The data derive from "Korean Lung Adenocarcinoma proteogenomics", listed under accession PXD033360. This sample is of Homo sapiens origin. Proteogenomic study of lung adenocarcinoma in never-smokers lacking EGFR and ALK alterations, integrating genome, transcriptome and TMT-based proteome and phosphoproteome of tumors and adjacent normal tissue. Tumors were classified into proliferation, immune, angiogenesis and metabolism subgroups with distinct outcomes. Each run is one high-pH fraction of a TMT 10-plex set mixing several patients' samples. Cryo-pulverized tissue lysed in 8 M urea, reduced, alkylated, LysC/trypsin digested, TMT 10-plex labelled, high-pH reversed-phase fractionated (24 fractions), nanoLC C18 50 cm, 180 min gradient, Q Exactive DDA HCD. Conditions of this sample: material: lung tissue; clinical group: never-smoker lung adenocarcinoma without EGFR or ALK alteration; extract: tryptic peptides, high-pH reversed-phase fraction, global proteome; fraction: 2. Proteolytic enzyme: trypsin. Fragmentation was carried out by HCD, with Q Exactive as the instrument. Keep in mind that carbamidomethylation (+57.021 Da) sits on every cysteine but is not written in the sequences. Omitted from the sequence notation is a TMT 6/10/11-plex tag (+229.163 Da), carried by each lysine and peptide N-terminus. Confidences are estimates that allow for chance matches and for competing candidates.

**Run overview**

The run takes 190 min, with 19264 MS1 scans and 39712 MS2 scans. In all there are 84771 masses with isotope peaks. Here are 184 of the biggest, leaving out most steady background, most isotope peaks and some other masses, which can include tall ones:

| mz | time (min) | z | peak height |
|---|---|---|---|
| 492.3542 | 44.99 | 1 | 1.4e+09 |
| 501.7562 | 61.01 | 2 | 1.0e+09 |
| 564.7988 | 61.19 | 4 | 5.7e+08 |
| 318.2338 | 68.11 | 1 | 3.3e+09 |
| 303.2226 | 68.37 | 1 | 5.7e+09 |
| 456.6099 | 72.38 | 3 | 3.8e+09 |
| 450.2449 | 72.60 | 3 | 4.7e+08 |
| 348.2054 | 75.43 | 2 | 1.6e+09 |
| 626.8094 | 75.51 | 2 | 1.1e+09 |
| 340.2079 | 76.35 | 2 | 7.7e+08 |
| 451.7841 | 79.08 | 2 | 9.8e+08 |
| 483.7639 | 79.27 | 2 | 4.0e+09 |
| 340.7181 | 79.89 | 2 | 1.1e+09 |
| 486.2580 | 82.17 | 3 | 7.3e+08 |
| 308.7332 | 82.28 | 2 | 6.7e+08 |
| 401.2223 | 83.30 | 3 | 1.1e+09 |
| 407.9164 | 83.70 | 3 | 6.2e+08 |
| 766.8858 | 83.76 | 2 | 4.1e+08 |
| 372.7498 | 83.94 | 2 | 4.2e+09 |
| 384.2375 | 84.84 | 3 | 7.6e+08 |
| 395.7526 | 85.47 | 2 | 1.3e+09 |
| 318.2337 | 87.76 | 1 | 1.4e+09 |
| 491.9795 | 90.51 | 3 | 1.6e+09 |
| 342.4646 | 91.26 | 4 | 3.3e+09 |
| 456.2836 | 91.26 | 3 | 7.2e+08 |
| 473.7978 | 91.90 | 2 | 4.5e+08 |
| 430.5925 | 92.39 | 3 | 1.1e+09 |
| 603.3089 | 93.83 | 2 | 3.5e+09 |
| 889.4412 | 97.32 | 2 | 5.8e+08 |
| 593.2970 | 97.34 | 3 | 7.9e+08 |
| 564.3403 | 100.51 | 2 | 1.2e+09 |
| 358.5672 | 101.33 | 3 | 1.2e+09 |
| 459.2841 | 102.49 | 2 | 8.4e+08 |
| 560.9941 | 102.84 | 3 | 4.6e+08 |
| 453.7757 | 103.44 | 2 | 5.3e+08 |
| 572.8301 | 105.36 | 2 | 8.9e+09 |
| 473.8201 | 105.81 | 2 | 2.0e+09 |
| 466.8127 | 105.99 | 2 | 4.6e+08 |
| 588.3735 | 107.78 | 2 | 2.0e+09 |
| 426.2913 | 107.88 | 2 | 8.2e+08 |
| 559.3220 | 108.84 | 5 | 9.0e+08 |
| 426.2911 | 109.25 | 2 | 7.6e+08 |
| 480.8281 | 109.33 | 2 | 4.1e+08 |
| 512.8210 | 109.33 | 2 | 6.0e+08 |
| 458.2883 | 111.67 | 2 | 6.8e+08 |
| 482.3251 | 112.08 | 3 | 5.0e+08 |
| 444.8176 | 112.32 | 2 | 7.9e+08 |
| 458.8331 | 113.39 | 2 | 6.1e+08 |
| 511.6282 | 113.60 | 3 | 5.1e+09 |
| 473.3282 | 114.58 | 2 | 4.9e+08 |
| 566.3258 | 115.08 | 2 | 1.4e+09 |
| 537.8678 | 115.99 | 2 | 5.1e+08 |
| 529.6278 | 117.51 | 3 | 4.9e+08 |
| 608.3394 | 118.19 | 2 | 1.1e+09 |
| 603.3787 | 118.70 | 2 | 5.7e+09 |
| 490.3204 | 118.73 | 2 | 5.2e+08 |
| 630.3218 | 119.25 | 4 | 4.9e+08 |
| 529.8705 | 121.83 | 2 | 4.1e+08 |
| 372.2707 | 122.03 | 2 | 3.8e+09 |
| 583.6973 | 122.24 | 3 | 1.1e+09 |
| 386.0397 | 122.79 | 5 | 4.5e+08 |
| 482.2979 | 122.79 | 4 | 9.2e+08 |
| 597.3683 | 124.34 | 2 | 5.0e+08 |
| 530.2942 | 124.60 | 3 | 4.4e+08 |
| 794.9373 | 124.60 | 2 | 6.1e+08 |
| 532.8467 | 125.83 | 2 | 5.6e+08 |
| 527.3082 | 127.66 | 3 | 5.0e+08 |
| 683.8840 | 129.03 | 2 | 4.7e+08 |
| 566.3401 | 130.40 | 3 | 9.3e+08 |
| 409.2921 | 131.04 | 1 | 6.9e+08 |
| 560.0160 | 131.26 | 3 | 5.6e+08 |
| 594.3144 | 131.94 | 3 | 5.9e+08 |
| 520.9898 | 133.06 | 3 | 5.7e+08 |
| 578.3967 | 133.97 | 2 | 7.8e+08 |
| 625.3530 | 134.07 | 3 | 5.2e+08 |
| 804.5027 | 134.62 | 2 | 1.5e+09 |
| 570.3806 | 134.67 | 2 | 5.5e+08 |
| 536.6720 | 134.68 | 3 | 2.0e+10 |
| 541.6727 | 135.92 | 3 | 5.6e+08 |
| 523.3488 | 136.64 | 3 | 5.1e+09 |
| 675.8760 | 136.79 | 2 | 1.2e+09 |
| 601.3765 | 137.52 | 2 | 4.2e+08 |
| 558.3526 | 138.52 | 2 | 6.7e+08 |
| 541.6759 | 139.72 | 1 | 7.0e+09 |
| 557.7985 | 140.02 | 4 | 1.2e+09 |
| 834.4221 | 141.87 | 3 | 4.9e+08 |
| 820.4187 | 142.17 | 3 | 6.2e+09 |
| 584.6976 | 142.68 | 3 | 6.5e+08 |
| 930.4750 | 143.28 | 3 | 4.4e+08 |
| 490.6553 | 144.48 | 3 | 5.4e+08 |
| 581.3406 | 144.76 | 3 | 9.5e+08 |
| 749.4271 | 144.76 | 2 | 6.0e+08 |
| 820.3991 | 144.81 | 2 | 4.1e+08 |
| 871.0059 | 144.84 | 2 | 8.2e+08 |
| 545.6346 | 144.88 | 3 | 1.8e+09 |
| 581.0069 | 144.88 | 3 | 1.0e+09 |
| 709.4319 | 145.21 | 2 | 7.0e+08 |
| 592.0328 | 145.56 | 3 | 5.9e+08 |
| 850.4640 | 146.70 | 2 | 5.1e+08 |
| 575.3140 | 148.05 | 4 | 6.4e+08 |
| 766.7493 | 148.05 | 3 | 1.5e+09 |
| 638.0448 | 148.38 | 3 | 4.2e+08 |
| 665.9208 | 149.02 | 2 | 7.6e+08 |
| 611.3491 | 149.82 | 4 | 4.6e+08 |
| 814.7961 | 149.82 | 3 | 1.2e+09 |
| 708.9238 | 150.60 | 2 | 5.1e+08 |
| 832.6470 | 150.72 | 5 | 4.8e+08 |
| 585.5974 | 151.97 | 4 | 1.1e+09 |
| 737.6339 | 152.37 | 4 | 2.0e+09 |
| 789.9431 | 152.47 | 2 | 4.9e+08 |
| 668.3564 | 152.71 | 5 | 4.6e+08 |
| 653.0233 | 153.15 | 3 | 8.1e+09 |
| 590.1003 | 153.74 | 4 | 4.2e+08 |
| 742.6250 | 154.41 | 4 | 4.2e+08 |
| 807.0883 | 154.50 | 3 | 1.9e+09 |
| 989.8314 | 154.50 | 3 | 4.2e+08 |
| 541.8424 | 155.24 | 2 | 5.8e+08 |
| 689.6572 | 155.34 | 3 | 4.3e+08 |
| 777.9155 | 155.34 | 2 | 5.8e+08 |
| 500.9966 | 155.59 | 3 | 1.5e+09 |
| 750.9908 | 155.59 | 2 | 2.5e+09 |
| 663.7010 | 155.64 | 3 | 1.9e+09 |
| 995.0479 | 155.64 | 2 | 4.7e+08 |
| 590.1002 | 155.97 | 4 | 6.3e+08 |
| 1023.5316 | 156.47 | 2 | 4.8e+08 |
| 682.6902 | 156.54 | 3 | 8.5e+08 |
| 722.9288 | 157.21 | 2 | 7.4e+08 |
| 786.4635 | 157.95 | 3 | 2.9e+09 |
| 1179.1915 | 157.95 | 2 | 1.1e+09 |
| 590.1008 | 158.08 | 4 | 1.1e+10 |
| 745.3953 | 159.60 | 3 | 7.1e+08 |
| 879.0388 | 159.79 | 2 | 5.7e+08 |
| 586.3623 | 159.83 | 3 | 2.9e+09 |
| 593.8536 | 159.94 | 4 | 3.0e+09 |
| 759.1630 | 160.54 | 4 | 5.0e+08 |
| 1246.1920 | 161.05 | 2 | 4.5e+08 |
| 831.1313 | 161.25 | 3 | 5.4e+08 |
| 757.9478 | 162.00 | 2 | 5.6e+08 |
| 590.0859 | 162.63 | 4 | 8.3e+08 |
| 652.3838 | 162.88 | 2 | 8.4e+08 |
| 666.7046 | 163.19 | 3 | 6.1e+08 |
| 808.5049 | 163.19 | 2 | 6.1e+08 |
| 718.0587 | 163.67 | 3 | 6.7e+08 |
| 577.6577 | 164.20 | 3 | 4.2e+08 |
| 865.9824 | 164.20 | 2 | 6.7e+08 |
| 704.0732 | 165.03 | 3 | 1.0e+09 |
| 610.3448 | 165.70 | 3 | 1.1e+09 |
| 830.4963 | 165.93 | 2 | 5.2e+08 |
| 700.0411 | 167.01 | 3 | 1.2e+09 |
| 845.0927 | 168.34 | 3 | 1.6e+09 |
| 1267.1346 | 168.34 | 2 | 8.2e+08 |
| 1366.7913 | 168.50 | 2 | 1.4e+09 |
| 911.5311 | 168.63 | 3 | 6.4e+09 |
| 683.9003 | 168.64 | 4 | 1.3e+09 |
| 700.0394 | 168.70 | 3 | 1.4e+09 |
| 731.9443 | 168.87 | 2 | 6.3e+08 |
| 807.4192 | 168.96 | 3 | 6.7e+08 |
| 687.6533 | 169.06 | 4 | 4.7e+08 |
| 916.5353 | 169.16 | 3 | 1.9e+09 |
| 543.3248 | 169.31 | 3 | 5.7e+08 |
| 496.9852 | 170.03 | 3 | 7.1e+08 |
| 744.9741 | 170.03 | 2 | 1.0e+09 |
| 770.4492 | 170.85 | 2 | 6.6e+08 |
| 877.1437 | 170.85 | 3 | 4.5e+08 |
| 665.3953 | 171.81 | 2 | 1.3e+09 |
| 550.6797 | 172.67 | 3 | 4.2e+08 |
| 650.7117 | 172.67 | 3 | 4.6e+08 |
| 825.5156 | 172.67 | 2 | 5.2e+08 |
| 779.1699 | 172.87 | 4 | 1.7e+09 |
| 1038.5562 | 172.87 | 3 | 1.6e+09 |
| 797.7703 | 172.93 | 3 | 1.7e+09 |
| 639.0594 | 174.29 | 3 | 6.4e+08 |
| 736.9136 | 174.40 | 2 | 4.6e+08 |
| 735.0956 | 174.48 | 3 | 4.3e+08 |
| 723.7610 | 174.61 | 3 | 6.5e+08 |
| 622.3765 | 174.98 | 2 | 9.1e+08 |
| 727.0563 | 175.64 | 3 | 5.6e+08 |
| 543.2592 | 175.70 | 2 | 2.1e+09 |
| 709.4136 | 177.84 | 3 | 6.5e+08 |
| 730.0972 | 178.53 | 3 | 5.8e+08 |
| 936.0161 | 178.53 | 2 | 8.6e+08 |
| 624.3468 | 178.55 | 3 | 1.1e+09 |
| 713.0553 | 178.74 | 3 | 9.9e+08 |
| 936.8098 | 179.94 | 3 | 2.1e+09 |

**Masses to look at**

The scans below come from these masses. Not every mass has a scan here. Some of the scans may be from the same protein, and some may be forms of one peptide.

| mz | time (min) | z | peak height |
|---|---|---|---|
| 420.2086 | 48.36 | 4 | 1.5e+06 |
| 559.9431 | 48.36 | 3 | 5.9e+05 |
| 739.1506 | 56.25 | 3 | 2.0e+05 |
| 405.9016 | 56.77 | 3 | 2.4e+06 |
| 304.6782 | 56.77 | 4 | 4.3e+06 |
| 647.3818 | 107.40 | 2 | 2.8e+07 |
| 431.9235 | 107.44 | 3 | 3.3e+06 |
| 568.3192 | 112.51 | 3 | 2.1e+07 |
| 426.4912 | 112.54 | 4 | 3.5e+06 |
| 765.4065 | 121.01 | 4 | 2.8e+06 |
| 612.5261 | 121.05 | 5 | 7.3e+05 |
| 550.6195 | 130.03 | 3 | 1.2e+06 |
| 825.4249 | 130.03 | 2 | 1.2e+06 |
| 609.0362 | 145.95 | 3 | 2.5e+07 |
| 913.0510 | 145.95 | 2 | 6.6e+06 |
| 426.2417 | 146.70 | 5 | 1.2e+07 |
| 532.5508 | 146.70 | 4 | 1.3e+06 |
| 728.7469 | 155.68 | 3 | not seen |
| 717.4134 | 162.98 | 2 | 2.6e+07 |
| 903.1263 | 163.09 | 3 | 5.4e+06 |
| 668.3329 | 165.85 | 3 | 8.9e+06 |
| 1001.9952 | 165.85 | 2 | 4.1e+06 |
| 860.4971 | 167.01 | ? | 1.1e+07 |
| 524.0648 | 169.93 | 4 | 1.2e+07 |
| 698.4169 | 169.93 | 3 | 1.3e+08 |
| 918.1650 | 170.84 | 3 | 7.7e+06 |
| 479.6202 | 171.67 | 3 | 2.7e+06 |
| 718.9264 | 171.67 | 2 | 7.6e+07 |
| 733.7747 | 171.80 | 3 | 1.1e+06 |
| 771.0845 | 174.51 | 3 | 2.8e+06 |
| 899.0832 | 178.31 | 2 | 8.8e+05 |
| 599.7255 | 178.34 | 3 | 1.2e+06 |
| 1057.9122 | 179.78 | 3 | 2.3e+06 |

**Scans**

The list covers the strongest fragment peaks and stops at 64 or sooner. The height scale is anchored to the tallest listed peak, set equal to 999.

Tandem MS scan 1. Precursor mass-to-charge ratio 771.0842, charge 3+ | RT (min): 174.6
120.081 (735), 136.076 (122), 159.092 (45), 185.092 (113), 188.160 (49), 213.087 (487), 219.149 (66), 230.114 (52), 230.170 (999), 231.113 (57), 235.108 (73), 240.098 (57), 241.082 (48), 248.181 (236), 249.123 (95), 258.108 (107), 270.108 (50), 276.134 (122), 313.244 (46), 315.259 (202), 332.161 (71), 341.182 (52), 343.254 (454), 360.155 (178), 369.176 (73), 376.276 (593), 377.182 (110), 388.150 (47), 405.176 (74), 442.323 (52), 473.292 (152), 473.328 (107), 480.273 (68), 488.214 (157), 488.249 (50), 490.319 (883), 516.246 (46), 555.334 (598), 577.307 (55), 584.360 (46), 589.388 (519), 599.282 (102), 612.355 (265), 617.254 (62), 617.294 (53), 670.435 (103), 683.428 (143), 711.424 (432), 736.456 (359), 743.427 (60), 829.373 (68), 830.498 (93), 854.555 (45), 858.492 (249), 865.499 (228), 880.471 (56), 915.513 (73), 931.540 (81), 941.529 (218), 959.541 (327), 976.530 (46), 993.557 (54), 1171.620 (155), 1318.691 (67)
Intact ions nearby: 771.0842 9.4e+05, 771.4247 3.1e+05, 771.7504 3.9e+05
Rank 1: LPN(deam)GVFTPDFQEFVNK
Est. probability: 98%
Identified fragments:
mz,ion
376.276,y1
490.319,y2
589.388,y3
736.456,y4
865.499,y5
993.557,y6
343.254,b1
555.334,b3
612.355,b4
711.424,b5
858.492,b6
959.541,b7
1171.620,b9
1318.691,b10
473.292,y2-NH3
976.530,y6-NH3
941.529,b7-H2O
315.259,a1
584.360,a4
683.428,a5
830.498,a6
931.540,a7
185.092,int. PN(deam)-CO
213.087,int. PN(deam)
230.114,int. QE-CO
231.113,int. FT-H2O
240.098,int. QE-H2O
249.123,int. FT
258.108,int. QE
270.108,int. PN(deam)G
276.134,int. FQ
360.155,int. PDF
369.176,int. PN(deam)GV
405.176,int. FQE
488.214,int. PDFQ
516.246,int. PN(deam)GVF
617.254,int. PDFQE
617.294,int. PN(deam)GVFT
120.081,imm F
230.170,cleaved tag

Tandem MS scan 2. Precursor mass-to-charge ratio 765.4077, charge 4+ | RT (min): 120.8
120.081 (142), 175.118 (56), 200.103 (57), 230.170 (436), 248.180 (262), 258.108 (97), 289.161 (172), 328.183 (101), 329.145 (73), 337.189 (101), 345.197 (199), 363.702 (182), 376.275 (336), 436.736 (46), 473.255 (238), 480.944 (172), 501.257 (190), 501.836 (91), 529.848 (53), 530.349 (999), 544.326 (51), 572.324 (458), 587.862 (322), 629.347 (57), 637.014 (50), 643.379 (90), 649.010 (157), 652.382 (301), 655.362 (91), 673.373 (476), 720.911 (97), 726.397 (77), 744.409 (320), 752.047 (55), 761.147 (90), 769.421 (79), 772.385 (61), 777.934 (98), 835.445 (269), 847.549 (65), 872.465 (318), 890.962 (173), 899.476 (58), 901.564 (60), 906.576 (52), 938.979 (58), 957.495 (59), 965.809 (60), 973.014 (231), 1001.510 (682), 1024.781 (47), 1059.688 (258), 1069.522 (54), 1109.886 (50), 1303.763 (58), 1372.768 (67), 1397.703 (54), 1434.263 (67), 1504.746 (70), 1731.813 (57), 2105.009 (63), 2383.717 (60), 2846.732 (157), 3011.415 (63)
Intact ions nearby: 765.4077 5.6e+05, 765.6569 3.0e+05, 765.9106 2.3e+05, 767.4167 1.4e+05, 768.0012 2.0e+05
Rank 1: DQVTAQEIFQDNHEDGPTAKK
Est. probability: 99%
Identified fragments:
mz,ion
376.275,y1
501.836,y5++
1059.688,y6
530.349,y6++
587.862,y7++
1303.763,y8
652.382,y8++
720.911,y9++
480.944,y9+++
777.934,y10++
835.445,y11++
899.476,y12++
973.014,y13++
649.010,y13+++
345.197,b1
473.255,b2
572.324,b3
673.373,b4
744.409,b5
872.465,b6
1001.510,b7
1504.746,b11
643.379,y8-H2O++
769.421,y10-NH3++
890.962,y12-NH3++
655.362,b4-H2O
726.397,b5-H2O
544.326,a3
761.147,precursor-NH3++++
200.103,int. AQ
258.108,int. QE
329.145,int. AQE
120.081,imm F
230.170,cleaved tag

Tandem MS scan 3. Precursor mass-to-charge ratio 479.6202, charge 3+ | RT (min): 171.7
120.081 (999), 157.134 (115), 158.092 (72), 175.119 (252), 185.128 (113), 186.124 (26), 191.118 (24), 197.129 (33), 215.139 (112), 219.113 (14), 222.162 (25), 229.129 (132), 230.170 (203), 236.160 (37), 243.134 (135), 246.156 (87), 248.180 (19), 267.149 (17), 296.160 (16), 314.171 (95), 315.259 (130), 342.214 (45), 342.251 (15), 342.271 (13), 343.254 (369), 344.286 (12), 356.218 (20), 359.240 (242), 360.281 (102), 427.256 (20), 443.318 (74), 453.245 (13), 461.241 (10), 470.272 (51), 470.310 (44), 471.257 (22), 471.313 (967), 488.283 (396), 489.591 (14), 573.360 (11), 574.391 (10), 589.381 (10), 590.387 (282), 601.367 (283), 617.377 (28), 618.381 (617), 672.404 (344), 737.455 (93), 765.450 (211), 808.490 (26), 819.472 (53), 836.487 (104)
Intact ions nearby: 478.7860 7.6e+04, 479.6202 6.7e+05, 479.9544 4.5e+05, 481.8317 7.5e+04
Rank 1: IQFFAIEIAR
Est. probability: 99%
Identified fragments:
mz,ion
175.119,y1
246.156,y2
359.240,y3
488.283,y4
601.367,y5
672.404,y6
819.472,y7
343.254,b1
471.313,b2
618.381,b3
765.450,b4
836.487,b5
158.092,y1-NH3
229.129,y2-NH3
342.214,y3-NH3
470.272,y4-H2O
471.257,y4-NH3
315.259,a1
443.318,a2
590.387,a3
737.455,a4
808.490,a5
157.134,int. AI-CO
185.128,int. AI
191.118,int. FA-CO
215.139,int. IE-CO
219.113,int. FA
243.134,int. IE
296.160,int. AIE-H2O
314.171,int. AIE
356.218,int. IEI
427.256,int. AIEI
461.241,int. FAIE
120.081,imm F
230.170,cleaved tag

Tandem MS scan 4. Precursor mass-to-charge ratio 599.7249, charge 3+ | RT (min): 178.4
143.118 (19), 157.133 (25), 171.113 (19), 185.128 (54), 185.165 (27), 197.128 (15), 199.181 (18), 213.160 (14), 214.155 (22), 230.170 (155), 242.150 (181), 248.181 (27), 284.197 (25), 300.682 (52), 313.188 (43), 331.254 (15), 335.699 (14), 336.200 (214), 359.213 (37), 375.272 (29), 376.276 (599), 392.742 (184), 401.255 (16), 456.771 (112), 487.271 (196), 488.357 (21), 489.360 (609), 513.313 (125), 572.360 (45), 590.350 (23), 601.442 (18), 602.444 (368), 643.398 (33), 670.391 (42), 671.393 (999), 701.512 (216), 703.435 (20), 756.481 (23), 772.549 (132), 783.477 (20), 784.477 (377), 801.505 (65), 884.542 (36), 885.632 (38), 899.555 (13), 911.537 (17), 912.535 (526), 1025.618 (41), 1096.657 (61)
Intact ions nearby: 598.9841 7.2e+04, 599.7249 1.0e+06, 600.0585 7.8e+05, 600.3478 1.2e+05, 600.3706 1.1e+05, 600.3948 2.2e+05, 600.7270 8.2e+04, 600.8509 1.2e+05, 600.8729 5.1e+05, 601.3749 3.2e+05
Rank 1: EQLALQLAVLLK
Est. probability: 99%
Identified fragments:
mz,ion
376.276,y1
489.360,y2
602.444,y3
701.512,y4
772.549,y5
885.632,y6
359.213,b1
487.271,b2
671.393,b4
784.477,b5
912.535,b6
1025.618,b7
1096.657,b8
572.360,a3
643.398,a4
756.481,a5
884.542,a6
143.118,int. AV-CO
157.133,int. LA-CO
171.113,int. AV
185.128,int. LA
185.165,int. VL-CO
213.160,int. VL
214.155,int. QL-CO
242.150,int. QL
284.197,int. LAV
313.188,int. QLA
230.170,cleaved tag

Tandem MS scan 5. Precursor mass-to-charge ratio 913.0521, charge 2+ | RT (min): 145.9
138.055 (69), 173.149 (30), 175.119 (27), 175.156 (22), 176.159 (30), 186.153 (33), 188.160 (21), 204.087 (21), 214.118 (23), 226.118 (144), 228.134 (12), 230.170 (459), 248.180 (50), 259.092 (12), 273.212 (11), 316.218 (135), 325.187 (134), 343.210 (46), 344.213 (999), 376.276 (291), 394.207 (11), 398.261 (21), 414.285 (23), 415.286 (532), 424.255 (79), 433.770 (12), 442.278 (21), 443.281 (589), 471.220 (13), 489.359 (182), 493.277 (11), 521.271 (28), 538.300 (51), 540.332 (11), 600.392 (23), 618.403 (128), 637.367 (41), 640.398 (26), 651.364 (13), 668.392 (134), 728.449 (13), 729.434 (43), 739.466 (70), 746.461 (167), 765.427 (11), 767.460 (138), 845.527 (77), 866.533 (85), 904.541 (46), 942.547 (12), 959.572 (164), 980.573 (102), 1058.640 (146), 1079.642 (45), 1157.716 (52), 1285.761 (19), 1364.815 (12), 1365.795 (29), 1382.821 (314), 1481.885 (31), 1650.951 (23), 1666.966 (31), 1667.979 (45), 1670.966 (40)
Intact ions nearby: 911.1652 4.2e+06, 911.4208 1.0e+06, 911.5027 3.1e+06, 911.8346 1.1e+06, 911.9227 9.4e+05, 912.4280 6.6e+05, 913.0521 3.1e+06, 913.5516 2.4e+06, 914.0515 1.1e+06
Rank 1: NVPQVVNVQELK
Est. probability: 99%
Identified fragments:
mz,ion
376.276,y1
489.359,y2
618.403,y3
746.461,y4
845.527,y5
959.572,y6
1058.640,y7
1157.716,y8
1285.761,y9
1382.821,y10
1481.885,y11
344.213,b1
443.281,b2
540.332,b3
668.392,b4
767.460,b5
866.533,b6
980.573,b7
1079.642,b8
600.392,y3-H2O
728.449,y4-H2O
729.434,y4-NH3
942.547,y6-NH3
1364.815,y10-H2O
1365.795,y10-NH3
651.364,b4-NH3
316.218,a1
415.286,a2
640.398,a4
739.466,a5
904.541,precursor-NH3++
214.118,int. VN
226.118,int. PQ
228.134,int. QV
325.187,int. VPQ
424.255,int. VPQV
471.220,int. NVQE
538.300,int. PQVVN
637.367,int. PQVVNV
230.170,cleaved tag

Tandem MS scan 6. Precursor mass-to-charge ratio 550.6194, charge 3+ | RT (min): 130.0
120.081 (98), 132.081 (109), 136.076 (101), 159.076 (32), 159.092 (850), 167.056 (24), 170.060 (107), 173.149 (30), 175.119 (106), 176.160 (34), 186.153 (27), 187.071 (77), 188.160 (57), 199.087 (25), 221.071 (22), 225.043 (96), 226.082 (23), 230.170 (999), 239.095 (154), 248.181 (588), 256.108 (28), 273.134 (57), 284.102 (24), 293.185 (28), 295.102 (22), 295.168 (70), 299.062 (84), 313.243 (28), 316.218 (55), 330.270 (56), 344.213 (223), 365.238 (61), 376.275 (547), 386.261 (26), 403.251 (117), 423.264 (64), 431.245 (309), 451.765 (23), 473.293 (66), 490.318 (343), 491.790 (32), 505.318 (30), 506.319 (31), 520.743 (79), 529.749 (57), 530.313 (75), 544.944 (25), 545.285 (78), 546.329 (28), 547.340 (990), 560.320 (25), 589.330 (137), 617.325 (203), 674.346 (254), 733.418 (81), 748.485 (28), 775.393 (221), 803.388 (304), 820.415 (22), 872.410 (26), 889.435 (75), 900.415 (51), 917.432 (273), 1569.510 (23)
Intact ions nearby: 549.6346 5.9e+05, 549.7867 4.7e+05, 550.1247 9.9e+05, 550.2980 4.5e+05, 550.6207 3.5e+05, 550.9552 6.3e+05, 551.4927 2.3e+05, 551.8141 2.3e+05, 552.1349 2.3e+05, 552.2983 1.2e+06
Rank 1: NSWGENWGNK
Est. probability: 99%
Identified fragments:
mz,ion
376.275,y1
490.318,y2
547.340,y3
733.418,y4
344.213,b1
431.245,b2
617.325,b3
674.346,b4
803.388,b5
917.432,b6
473.293,y2-NH3
530.313,y3-NH3
316.218,a1
403.251,a2
589.330,a3
775.393,a5
889.435,a6
544.944,precursor-NH3+++
159.076,int. GE-CO
187.071,int. GE
159.092,imm W
230.170,cleaved tag

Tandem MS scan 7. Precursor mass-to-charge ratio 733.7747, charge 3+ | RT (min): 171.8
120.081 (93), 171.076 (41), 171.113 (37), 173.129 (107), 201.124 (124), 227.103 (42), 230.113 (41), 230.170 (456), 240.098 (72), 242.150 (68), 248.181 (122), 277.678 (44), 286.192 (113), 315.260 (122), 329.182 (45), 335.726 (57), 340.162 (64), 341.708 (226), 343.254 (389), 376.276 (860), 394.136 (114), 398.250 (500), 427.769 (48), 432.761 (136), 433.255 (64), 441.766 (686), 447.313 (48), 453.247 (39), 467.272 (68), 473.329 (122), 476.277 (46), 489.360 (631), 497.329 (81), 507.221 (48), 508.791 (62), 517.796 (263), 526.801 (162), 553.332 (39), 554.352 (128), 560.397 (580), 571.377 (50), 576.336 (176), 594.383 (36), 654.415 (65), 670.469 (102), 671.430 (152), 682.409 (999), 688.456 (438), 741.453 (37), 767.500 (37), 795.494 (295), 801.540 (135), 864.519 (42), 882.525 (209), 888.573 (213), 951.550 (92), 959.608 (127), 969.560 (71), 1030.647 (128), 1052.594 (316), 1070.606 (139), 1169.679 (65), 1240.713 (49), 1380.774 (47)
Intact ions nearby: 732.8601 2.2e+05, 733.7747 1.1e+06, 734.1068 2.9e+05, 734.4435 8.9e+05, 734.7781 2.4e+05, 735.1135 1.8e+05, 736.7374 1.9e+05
Rank 1: LPGGQLSSTVAASLQALK
Est. probability: 99%
Identified fragments:
mz,ion
376.276,y1
489.360,y2
560.397,y3
688.456,y4
801.540,y5
888.573,y6
959.608,y7
1030.647,y8
343.254,b1
497.329,b3
554.352,b4
682.409,b5
795.494,b6
882.525,b7
969.560,b8
1070.606,b9
1169.679,b10
1240.713,b11
671.430,y4-NH3
864.519,b7-H2O
951.550,b8-H2O
1052.594,b9-H2O
1380.774,b13-H2O
315.260,a1
654.415,a5
767.500,a6
171.113,int. VA
173.129,int. LS-CO
201.124,int. LS
230.113,int. AAS
242.150,int. QL
329.182,int. QLS
340.162,int. PGGQ
453.247,int. PGGQL
230.170,cleaved tag

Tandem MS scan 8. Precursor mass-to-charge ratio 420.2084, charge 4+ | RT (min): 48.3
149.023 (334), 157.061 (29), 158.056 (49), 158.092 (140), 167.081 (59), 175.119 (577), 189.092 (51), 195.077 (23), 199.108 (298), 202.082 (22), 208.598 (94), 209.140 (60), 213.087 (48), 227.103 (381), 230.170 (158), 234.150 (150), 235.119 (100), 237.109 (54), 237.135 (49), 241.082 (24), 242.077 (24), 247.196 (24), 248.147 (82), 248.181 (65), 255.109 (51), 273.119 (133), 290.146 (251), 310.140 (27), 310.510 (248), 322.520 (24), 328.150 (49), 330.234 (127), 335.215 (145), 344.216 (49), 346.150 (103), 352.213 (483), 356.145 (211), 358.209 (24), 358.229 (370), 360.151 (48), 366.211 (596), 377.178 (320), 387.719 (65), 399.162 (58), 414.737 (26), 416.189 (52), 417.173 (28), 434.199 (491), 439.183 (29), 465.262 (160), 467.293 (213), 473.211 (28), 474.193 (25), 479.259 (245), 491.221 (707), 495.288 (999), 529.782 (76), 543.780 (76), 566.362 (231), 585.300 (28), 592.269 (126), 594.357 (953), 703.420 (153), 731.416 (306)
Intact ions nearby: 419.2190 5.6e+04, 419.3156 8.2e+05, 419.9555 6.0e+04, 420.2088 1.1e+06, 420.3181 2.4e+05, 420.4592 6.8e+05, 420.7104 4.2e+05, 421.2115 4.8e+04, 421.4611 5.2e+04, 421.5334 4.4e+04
Rank 1: QHVHPEETGGSDR
Est. probability: 99%
Identified fragments:
mz,ion
175.119,y1
290.146,y2
377.178,y3
189.092,y3++
434.199,y4
491.221,y5
592.269,y6
358.229,b1
495.288,b2
248.147,b2++
594.357,b3
731.416,b4
366.211,b4++
414.737,b5++
479.259,b6++
543.780,b7++
158.092,y1-NH3
273.119,y2-NH3
360.151,y3-NH3
416.189,y4-H2O
417.173,y4-NH3
208.598,y4-H2O++
473.211,y5-H2O
474.193,y5-NH3
237.109,y5-H2O++
585.300,b8-H2O++
330.234,a1
467.293,a2
566.362,a3
703.420,a4
199.108,int. PE-CO
202.082,int. GGS
209.140,int. HV-CO
227.103,int. PE
235.119,int. HP
237.135,int. HV
356.145,int. PEE
230.170,cleaved tag

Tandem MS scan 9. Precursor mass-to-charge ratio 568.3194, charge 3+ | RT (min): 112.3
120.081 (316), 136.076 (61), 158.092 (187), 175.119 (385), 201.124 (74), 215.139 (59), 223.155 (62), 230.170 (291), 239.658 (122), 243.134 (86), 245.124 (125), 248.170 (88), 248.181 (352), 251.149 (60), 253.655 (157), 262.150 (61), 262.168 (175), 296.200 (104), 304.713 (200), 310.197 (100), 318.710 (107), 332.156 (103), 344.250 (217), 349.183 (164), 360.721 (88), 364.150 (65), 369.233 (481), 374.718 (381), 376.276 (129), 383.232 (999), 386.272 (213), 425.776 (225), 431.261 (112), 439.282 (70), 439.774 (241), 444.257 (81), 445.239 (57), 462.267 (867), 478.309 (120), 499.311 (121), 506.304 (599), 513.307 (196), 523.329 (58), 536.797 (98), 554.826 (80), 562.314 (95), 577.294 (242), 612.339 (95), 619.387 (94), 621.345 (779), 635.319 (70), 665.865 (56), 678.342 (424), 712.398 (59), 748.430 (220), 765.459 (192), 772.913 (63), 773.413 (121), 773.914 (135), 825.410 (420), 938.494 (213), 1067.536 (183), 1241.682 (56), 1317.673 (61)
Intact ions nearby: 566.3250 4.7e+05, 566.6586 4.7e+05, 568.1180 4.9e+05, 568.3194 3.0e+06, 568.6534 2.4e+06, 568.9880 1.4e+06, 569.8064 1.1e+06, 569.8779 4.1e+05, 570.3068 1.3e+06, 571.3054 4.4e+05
Rank 1: RHIEIFTDLSSR
Est. probability: 99%
Identified fragments:
mz,ion
175.119,y1
262.150,y2
349.183,y3
462.267,y4
577.294,y5
678.342,y6
825.410,y7
938.494,y8
1067.536,y9
1317.673,y11
386.272,b1
523.329,b2
262.168,b2++
318.710,b3++
765.459,b4
383.232,b4++
439.774,b5++
513.307,b6++
1241.682,b8
621.345,b8++
158.092,y1-NH3
245.124,y2-NH3
332.156,y3-NH3
444.257,y4-H2O
445.239,y4-NH3
506.304,b2-NH3
253.655,b2-NH3++
619.387,b3-NH3
310.197,b3-NH3++
748.430,b4-NH3
374.718,b4-NH3++
431.261,b5-NH3++
554.826,b7-H2O++
612.339,b8-H2O++
712.398,b10-H2O++
562.314,precursor-H2O+++
201.124,int. LS
215.139,int. IE-CO
223.155,int. HI-CO
243.134,int. IE
251.149,int. HI
364.150,int. FTD
120.081,imm F
230.170,cleaved tag

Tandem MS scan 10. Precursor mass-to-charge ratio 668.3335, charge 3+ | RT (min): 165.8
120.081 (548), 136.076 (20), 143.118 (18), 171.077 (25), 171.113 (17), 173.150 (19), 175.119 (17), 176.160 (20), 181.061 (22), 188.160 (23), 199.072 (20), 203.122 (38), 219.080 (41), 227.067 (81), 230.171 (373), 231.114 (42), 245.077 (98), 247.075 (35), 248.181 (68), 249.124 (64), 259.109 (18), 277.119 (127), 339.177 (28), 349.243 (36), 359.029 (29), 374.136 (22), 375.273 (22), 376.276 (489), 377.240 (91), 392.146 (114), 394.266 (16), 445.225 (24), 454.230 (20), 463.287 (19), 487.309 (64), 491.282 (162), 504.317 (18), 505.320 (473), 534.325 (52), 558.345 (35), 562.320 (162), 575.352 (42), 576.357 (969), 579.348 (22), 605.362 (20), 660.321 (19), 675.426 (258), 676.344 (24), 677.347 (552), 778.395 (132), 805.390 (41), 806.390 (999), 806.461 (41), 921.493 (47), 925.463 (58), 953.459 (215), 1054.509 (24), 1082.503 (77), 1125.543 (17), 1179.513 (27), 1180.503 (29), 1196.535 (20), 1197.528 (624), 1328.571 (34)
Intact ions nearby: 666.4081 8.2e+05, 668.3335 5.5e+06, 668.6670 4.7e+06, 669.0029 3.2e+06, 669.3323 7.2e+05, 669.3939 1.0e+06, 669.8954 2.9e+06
Rank 1: FNADEFEDMVAEK
Est. probability: 99%
Identified fragments:
mz,ion
376.276,y1
505.320,y2
576.357,y3
675.426,y4
806.461,y5
921.493,y6
377.240,b1
491.282,b2
562.320,b3
677.347,b4
806.390,b5
953.459,b6
1082.503,b7
1197.528,b8
1328.571,b9
487.309,y2-H2O
558.345,y3-H2O
660.321,b4-NH3
1179.513,b8-H2O
1180.503,b8-NH3
349.243,a1
463.287,a2
534.325,a3
778.395,a5
925.463,a6
1054.509,a7
143.118,int. VA-CO
171.113,int. VA
219.080,int. DM-CO
227.067,int. DE-H2O
245.077,int. DE
247.075,int. DM
249.124,int. EF-CO
259.109,int. EF-H2O
277.119,int. EF
374.136,int. DEF-H2O
392.146,int. DEF
120.081,imm F
230.171,cleaved tag

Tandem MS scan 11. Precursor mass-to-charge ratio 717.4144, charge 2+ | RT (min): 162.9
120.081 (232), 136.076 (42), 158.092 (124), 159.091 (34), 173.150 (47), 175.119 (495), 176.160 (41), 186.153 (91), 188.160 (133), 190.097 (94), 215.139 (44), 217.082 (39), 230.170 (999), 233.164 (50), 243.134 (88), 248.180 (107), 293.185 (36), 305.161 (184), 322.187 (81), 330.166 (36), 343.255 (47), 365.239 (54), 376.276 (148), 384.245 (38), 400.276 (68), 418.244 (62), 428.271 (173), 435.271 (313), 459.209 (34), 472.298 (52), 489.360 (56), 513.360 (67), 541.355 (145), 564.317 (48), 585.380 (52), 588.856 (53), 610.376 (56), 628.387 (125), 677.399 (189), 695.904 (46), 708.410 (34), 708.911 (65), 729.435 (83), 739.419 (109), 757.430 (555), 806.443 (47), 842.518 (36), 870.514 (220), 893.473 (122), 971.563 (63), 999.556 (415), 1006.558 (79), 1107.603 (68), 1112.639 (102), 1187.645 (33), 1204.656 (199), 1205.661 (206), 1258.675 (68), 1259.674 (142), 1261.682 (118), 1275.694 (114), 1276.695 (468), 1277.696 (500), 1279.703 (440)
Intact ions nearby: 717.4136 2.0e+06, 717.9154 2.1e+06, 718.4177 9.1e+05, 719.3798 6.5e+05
Rank 1: PTLSEIELFR
Est. probability: 99%
Identified fragments:
mz,ion
175.119,y1
322.187,y2
435.271,y3
564.317,y4
677.399,y5
806.443,y6
893.473,y7
1006.558,y8
1107.603,y9
428.271,b2
541.355,b3
628.387,b4
757.430,b5
870.514,b6
999.556,b7
1112.639,b8
158.092,y1-NH3
305.161,y2-NH3
418.244,y3-NH3
610.376,b4-H2O
739.419,b5-H2O
400.276,a2
513.360,a3
729.435,a5
842.518,a6
971.563,a7
708.410,precursor-H2O++
215.139,int. TL
217.082,int. SE
243.134,int. EI
330.166,int. LSE
459.209,int. SEIE
120.081,imm F
230.170,cleaved tag

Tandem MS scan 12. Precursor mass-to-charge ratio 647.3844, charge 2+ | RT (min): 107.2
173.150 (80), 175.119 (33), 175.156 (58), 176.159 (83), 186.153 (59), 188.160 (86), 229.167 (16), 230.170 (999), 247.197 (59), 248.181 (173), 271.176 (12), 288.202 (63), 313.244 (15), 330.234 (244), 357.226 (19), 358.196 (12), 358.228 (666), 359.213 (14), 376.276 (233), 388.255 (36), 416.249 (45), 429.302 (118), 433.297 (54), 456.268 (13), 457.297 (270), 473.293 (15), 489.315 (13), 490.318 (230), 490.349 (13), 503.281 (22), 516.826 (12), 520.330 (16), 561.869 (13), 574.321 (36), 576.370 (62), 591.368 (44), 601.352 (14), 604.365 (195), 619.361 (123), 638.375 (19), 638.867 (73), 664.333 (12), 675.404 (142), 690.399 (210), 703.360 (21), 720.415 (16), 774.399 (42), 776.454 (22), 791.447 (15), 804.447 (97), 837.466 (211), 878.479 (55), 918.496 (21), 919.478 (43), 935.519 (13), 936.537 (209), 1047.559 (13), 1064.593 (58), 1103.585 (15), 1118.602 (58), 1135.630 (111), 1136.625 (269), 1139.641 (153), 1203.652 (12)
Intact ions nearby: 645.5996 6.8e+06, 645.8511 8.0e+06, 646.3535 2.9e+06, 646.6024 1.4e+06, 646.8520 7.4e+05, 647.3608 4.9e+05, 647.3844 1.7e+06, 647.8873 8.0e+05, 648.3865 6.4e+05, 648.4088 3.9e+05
Rank 1: QVFAENK
Est. probability: 99%
Identified fragments:
mz,ion
376.276,y1
490.318,y2
619.361,y3
690.399,y4
837.466,y5
936.537,y6
358.228,b1
457.297,b2
604.365,b3
675.404,b4
804.447,b5
918.496,b6
473.293,y2-NH3
601.352,y3-H2O
330.234,a1
429.302,a2
576.370,a3
776.454,a5
638.375,precursor-H2O++
638.867,precursor-NH3++
230.170,cleaved tag

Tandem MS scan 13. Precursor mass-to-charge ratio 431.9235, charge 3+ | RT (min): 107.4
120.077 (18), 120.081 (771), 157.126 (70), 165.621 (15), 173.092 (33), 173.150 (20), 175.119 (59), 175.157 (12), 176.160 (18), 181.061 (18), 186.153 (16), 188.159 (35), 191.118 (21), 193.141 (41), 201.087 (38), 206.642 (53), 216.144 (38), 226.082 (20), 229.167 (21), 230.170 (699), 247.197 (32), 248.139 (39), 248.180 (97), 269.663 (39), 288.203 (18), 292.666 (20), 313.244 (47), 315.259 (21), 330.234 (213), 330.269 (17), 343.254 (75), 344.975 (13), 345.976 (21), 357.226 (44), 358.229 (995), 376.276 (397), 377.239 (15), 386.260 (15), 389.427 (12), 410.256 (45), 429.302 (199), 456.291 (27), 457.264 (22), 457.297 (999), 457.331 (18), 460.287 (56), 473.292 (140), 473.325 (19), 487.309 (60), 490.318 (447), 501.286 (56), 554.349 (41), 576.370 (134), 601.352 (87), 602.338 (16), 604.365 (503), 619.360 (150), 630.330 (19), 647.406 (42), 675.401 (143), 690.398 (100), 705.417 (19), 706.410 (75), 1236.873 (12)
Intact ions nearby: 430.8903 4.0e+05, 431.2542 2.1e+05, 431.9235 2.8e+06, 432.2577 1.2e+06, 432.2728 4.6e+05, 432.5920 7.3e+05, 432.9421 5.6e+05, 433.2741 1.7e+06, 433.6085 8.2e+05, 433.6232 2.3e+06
Same neutral mass as scan 12, in a different charge state and at about the same time. Shared peaks include that scan's b1, b2, b3, b4, y1, y2, y3 and y4.
Rank 1: QVFAENK
Est. probability: 98%
Identified fragments:
mz,ion
376.276,y1
490.318,y2
619.360,y3
690.398,y4
358.229,b1
457.297,b2
604.365,b3
675.401,b4
473.292,y2-NH3
601.352,y3-H2O
602.338,y3-NH3
330.234,a1
429.302,a2
576.370,a3
647.406,a4
173.092,int. AE-CO
201.087,int. AE
120.081,imm F
230.170,cleaved tag

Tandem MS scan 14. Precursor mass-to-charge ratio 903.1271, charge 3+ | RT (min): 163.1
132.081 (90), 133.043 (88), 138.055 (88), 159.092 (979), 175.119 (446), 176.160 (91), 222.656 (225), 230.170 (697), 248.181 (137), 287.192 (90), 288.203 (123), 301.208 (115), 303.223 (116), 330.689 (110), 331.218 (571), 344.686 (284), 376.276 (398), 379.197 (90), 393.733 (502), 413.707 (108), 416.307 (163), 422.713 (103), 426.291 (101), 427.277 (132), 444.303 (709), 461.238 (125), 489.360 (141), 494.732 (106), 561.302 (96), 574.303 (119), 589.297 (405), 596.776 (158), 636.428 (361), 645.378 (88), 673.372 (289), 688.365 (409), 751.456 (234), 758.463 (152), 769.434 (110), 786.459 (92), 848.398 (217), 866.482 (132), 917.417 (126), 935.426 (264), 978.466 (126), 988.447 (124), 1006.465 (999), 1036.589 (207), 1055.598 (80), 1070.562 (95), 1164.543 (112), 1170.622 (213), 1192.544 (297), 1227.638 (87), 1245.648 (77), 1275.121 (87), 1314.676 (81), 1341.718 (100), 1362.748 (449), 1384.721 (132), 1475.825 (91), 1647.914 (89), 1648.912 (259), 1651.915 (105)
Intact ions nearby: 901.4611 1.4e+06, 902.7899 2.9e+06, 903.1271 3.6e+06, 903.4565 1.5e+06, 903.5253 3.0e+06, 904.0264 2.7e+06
Rank 1: ACQVCSAWIASGVVSDLNDLRR at M+1
Est. probability: 99%
Identified fragments:
mz,ion
175.119,y1
331.218,y2
444.303,y3
222.656,y3++
673.372,y5
786.459,y6
393.733,y6++
301.208,b1
461.238,b2
589.297,b3
688.365,b4
848.398,b5
935.426,b6
1006.465,b7
1192.544,b8
426.291,y3-H2O
427.277,y3-NH3
769.434,y6-NH3
1070.562,y9-NH3
1384.721,y13-NH3
917.417,b6-H2O
988.447,b7-H2O
561.302,a3
978.466,a7
1164.543,a8
133.043,imm C(cam)
159.092,imm W
230.170,cleaved tag

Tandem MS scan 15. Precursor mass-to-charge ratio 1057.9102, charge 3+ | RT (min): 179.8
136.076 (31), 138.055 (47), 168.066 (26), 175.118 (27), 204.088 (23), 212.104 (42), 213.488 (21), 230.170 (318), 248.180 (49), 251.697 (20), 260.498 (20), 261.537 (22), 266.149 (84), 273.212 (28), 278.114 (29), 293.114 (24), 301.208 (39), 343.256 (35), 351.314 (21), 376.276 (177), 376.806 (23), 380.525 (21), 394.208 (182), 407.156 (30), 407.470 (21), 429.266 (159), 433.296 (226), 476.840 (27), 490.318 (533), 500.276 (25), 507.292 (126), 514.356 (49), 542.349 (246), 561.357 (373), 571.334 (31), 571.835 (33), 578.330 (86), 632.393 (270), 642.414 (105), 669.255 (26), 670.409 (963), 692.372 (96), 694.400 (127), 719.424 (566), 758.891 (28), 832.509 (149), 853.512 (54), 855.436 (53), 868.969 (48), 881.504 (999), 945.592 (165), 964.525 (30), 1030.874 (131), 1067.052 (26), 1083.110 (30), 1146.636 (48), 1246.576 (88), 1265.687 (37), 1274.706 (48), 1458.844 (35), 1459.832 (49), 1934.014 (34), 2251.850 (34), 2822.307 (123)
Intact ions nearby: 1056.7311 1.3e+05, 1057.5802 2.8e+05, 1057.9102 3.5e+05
Rank 1: AQLQPNPPAQLAN(deam)YEFDVLISAAGGK
Est. probability: 70%
Alternative assignments: AQLQPNPPAQLANYEFDVLISAAGGK at M+1 (confidence 20%)
Identified fragments, taking the likeliest candidate:
mz,ion
376.276,y1
433.296,y2
490.318,y3
561.357,y4
632.393,y5
719.424,y6
832.509,y7
945.592,y8
301.208,b1
429.266,b2
542.349,b3
670.409,b4
881.504,b6
1274.706,b10
571.835,y10-NH3++
273.212,a1
514.356,a3
642.414,a4
853.512,a6
212.104,int. PN
266.149,int. PPA
293.114,int. YE
394.208,int. PPAQ
507.292,int. PPAQL
578.330,int. PPAQLA
136.076,imm Y
230.170,cleaved tag

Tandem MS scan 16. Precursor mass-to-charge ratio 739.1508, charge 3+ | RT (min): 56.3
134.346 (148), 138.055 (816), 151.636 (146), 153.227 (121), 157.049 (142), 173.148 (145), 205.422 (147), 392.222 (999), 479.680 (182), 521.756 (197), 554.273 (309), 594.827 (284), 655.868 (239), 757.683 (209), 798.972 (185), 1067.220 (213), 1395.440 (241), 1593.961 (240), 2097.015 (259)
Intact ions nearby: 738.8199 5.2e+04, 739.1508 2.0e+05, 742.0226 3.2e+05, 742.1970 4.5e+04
Rank 1: unidentified

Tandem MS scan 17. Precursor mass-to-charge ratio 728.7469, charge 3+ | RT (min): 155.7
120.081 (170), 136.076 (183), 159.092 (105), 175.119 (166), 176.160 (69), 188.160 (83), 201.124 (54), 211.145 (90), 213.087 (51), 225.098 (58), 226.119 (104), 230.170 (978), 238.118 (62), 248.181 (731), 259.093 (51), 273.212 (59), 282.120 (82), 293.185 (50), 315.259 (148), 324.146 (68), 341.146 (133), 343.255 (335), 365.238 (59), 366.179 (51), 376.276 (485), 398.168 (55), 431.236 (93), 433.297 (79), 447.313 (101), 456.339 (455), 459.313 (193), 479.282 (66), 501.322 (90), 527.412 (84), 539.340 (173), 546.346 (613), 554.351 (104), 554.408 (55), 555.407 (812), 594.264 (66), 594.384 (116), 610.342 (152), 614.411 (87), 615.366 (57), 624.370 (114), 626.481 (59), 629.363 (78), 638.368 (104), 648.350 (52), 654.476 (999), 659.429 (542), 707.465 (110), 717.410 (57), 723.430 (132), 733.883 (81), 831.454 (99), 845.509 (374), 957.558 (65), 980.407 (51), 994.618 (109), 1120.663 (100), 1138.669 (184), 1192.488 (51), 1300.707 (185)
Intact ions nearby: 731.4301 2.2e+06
Rank 1: LLVVPQDGSHWLSM(ox)K
Est. probability: 99%
Identified fragments:
mz,ion
376.276,y1
610.342,y3
723.430,y4
343.255,b1
456.339,b2
555.407,b3
654.476,b4
994.618,b7
1138.669,b9
638.368,b10++
459.313,y2-CH4SO
546.346,y3-CH4SO
659.429,y4-CH4SO
845.509,y5-CH4SO
1120.663,b9-H2O
629.363,b10-H2O++
315.259,a1
527.412,a3
626.481,a4
282.120,int. GSH
341.146,int. PQD
398.168,int. PQDG
159.092,imm W
230.170,cleaved tag

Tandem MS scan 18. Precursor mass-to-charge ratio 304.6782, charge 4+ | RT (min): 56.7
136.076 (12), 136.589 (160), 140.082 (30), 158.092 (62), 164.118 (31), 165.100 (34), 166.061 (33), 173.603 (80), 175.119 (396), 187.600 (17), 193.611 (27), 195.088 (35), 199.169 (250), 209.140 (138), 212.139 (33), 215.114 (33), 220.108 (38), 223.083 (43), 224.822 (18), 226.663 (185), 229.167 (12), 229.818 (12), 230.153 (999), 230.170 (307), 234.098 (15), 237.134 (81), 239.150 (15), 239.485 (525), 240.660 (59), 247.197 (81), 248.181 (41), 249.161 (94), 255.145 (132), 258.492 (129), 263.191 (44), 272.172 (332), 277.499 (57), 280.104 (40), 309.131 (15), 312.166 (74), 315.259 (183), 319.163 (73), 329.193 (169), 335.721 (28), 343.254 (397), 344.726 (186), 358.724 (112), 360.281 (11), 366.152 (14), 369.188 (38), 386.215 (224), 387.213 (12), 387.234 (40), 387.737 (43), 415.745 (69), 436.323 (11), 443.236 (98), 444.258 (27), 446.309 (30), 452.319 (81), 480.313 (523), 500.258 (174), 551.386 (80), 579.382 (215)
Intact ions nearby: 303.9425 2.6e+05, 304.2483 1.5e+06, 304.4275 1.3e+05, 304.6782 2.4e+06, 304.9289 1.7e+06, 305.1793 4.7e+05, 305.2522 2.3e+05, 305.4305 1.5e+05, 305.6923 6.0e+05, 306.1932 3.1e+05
Rank 1: LTELSGNPR
Est. probability: 95%
Identified fragments:
mz,ion
175.119,y1
272.172,y2
136.589,y2++
386.215,y3
193.611,y3++
443.236,y4
343.254,b1
158.092,y1-NH3
255.145,y2-NH3
369.188,y3-NH3
315.259,a1
230.170,cleaved tag

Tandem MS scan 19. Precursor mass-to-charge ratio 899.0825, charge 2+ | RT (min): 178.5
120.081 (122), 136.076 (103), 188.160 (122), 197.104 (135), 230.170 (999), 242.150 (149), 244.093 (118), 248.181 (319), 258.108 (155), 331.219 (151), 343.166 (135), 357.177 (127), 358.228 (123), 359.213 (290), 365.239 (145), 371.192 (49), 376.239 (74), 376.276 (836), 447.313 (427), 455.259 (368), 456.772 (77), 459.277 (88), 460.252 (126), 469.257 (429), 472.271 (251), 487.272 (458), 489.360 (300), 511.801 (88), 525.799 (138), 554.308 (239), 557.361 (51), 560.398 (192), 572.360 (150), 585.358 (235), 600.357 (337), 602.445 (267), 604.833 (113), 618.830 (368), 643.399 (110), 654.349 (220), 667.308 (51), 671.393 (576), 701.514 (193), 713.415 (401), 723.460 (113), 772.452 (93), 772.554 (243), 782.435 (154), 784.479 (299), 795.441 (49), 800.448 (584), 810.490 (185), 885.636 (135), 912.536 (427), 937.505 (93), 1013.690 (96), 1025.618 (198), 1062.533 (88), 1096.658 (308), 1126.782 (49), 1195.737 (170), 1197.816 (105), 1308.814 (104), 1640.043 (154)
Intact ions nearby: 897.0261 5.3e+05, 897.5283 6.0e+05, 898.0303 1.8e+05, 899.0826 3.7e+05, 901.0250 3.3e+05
The same neutral mass as scan 4, in a different charge state and at about the same time. The peaks in common include that scan's b7, b8, y1, y2, y3, y4, y5 and y6.
Rank 1: EQLALQLAVLLK
Est. probability: 99%
Identified fragments:
mz,ion
376.276,y1
489.360,y2
602.445,y3
701.514,y4
772.554,y5
885.636,y6
1013.690,y7
1126.782,y8
1197.816,y9
359.213,b1
487.272,b2
600.357,b3
671.393,b4
784.479,b5
912.536,b6
1025.618,b7
1096.658,b8
1195.737,b9
1308.814,b10
469.257,b2-H2O
331.219,a1
459.277,a2
572.360,a3
643.399,a4
242.150,int. QL
230.170,cleaved tag

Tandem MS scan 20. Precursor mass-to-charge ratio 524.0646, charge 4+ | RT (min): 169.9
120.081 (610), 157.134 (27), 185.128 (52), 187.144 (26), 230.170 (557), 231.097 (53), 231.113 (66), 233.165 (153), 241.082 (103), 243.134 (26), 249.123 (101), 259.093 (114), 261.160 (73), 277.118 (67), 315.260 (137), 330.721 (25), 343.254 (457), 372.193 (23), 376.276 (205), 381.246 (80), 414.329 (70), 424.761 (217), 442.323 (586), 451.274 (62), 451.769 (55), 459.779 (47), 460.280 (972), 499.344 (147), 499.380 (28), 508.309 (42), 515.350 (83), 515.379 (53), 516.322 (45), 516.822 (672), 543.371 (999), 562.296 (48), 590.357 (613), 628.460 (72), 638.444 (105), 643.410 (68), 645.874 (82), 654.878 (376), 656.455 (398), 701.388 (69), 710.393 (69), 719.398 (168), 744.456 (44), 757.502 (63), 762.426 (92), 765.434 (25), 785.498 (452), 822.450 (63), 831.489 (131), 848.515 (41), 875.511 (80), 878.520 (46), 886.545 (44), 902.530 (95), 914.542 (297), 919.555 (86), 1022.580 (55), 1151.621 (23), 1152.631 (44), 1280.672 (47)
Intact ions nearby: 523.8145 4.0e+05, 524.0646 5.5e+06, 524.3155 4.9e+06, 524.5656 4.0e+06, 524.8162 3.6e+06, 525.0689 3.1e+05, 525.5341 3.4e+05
Rank 1: LVTLEEFLASTQRK
Est. probability: 99%
Identified fragments:
mz,ion
376.276,y1
330.721,y3++
381.246,y4++
848.515,y5
424.761,y5++
919.555,y6
460.280,y6++
516.822,y7++
590.357,y8++
654.878,y9++
719.398,y10++
343.254,b1
442.323,b2
543.371,b3
656.455,b4
785.498,b5
914.542,b6
515.350,y2-NH3
643.410,y3-NH3
744.456,y4-NH3
831.489,y5-NH3
902.530,y6-NH3
451.274,y6-H2O++
451.769,y6-NH3++
508.309,y7-NH3++
645.874,y9-H2O++
710.393,y10-H2O++
638.444,b4-H2O
315.260,a1
414.329,a2
515.379,a3
628.460,a4
757.502,a5
886.545,a6
157.134,int. LA-CO
185.128,int. LA
231.097,int. EE-CO
233.165,int. FL-CO
241.082,int. EE-H2O
243.134,int. LE
249.123,int. EF-CO
259.093,int. EE
261.160,int. FL
277.118,int. EF
120.081,imm F
230.170,cleaved tag

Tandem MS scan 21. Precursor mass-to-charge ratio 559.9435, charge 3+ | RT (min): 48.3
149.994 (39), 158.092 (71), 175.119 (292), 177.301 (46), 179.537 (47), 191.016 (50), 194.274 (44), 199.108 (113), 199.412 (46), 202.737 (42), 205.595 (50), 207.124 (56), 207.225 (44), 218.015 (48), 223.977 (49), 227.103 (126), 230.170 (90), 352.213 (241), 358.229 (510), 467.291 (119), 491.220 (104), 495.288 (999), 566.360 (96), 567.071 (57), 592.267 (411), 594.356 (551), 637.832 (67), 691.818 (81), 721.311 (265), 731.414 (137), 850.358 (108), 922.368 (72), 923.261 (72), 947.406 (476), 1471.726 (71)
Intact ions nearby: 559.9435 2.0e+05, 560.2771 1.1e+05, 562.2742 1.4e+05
Same neutral mass as scan 8, in a different charge state and at about the same time. The peaks in common include that scan's b1, b2, b3, b4, y1, y5 and y6.
Rank 1: QHVHPEETGGSDR
Est. probability: 99%
Identified fragments:
mz,ion
175.119,y1
491.220,y5
592.267,y6
721.311,y7
850.358,y8
947.406,y9
358.229,b1
495.288,b2
594.356,b3
731.414,b4
158.092,y1-NH3
467.291,a2
566.360,a3
199.108,int. PE-CO
227.103,int. PE
230.170,cleaved tag

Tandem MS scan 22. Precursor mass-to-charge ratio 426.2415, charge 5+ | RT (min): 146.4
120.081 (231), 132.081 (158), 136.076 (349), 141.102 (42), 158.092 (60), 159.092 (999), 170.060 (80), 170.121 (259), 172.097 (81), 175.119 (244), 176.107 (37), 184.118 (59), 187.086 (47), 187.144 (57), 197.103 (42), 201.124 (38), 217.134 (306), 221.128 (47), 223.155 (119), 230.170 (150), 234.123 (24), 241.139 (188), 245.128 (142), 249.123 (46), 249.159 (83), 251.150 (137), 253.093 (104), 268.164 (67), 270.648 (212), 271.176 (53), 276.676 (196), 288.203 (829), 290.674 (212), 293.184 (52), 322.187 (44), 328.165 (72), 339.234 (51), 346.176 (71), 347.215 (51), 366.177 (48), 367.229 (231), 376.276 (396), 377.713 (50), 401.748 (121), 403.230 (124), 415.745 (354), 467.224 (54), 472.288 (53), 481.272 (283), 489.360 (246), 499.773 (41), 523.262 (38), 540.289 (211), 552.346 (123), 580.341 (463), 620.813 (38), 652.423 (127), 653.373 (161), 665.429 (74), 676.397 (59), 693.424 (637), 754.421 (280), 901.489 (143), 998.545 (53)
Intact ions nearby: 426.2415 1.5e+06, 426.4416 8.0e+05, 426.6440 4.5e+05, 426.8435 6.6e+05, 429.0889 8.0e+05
Rank 1: HNVLHLWPFTIHDLR
Est. probability: 99%
Identified fragments:
mz,ion
175.119,y1
288.203,y2
403.230,y3
540.289,y4
270.648,y4++
653.373,y5
754.421,y6
377.713,y6++
901.489,y7
998.545,y8
499.773,y8++
367.229,b1
184.118,b1++
481.272,b2
241.139,b2++
580.341,b3
290.674,b3++
693.424,b4
347.215,b4++
415.745,b5++
472.288,b6++
158.092,y1-NH3
271.176,y2-NH3
523.262,y4-NH3
676.397,b4-NH3
339.234,a1
552.346,a3
665.429,a4
217.134,int. PF-CO
221.128,int. FT-CO
223.155,int. LH-CO
245.128,int. PF
249.123,int. FT
251.150,int. LH
253.093,int. HD
328.165,int. PFT-H2O
346.176,int. PFT
366.177,int. IHD
467.224,int. TIHD
120.081,imm F
159.092,imm W
230.170,cleaved tag

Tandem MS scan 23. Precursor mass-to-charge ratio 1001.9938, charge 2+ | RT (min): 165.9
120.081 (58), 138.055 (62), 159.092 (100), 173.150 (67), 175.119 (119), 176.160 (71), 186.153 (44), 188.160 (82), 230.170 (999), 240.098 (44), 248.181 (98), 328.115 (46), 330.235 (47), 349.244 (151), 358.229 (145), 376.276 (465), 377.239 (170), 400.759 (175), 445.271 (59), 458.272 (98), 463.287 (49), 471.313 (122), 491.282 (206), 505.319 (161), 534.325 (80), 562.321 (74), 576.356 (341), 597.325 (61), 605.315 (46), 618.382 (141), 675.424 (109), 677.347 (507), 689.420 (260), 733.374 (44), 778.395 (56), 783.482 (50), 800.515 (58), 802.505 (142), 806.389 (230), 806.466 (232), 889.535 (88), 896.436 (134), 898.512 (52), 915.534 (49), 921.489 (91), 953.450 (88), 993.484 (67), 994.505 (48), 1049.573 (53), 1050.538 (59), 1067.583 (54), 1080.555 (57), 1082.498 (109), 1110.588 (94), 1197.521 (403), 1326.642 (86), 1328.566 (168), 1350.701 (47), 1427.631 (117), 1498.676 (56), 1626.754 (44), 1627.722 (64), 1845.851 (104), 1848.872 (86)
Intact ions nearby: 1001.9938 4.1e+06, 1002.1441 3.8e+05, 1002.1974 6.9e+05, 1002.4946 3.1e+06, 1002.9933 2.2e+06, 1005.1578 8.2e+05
Same neutral mass as scan 10, in a different charge state and at about the same time. The peaks in common include that scan's b8, b9, y1, y2, y3, y4, y5 and y6.
Rank 1: FNADEFEDMVAEK
Est. probability: 99%
Identified fragments:
mz,ion
376.276,y1
505.319,y2
576.356,y3
675.424,y4
806.466,y5
921.489,y6
1050.538,y7
1326.642,y9
1626.754,y12
377.239,b1
491.282,b2
562.321,b3
677.347,b4
806.389,b5
953.450,b6
1082.498,b7
1197.521,b8
1328.566,b9
1427.631,b10
1498.676,b11
1627.722,b12
349.244,a1
463.287,a2
534.325,a3
778.395,a5
993.484,precursor-NH3++
120.081,imm F
230.170,cleaved tag

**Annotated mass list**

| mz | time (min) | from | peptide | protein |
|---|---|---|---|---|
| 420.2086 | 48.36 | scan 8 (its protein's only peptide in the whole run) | QHVHPEETGGSDR | RNASE4 (rests on one peptide) |
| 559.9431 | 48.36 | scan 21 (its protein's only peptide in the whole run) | QHVHPEETGGSDR | RNASE4 (rests on one peptide) |
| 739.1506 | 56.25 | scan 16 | unknown | - |
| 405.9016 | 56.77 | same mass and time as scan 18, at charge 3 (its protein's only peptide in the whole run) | LTELSGNPR | GTF2H2C (or a close relative) (rests on one peptide) |
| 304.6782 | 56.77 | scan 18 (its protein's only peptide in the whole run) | LTELSGNPR | GTF2H2C (or a close relative) (rests on one peptide) |
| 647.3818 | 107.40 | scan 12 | QVFAENK | XRCC5 |
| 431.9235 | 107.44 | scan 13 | QVFAENK | XRCC5 |
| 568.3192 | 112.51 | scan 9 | RHIEIFTDLSSR | XRCC5 |
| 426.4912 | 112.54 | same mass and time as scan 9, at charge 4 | RHIEIFTDLSSR | XRCC5 |
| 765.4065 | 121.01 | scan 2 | DQVTAQEIFQDNHEDGPTAKK | XRCC5 |
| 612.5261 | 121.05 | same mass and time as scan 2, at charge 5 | DQVTAQEIFQDNHEDGPTAKK | XRCC5 |
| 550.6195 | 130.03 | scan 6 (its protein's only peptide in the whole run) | NSWGENWGNK | CTSK (rests on one peptide) |
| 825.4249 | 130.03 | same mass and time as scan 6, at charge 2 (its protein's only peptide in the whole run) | NSWGENWGNK | CTSK (rests on one peptide) |
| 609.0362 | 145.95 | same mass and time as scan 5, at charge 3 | NVPQVVNVQELK | NUP214 |
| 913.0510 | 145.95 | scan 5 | NVPQVVNVQELK | NUP214 |
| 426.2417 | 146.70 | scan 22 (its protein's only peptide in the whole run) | HNVLHLWPFTIHDLR | MICAL1 (rests on one peptide) |
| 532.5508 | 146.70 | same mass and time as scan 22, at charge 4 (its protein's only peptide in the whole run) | HNVLHLWPFTIHDLR | MICAL1 (rests on one peptide) |
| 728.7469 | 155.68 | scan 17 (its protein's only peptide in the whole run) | LLVVPQDGSHWLSM(ox)K | UGT1A6 (rests on one peptide) |
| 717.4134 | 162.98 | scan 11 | PTLSEIELFR | SNRNP200 |
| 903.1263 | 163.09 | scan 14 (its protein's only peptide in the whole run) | ACQVCSAWIASGVVSDLNDLRR at M+1 | HEATR5A (rests on one peptide) |
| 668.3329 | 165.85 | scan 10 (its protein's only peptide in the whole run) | FNADEFEDMVAEK | RPL10 (rests on one peptide) |
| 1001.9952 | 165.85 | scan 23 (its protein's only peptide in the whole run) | FNADEFEDMVAEK | RPL10 (rests on one peptide) |
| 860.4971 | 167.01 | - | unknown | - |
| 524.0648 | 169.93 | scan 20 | LVTLEEFLASTQRK | NUCB1 |
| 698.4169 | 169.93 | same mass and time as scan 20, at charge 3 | LVTLEEFLASTQRK | NUCB1 |
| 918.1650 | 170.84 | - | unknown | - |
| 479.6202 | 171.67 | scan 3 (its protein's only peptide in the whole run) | IQFFAIEIAR | PBDC1 (rests on one peptide) |
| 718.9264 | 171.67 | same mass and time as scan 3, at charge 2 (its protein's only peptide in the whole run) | IQFFAIEIAR | PBDC1 (rests on one peptide) |
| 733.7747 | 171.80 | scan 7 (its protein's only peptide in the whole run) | LPGGQLSSTVAASLQALK | HEATR5A (rests on one peptide) |
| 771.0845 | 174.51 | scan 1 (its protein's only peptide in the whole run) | LPN(deam)GVFTPDFQEFVNK | MAP2K2 (rests on one peptide) |
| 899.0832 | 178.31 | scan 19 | EQLALQLAVLLK | OPTN |
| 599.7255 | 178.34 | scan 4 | EQLALQLAVLLK | OPTN |
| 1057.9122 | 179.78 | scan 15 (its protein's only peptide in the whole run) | AQLQPNPPAQLAN(deam)YEFDVLISAAGGK (uncertain) | MICAL1 (rests on one peptide) |

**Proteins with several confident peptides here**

- Scans 2, 9, 12 and 13: 3 peptides of X-ray repair cross-complementing protein 5 (XRCC5, P13010). These scans cover residues 45-51, 130-141 and 546-566 of its 732 residues.
- Scans 7 and 14: 2 peptides of HEAT repeat-containing protein 5A (HEATR5A, Q86XA9). These scans cover residues 1338-1359 and 1764-1781 of its 2040 residues.
- Scans 15 and 22: 2 peptides of [F-actin]-monooxygenase MICAL1 (MICAL1, Q8TDZ2). These scans cover residues 122-136 and 196-221 of its 1067 residues.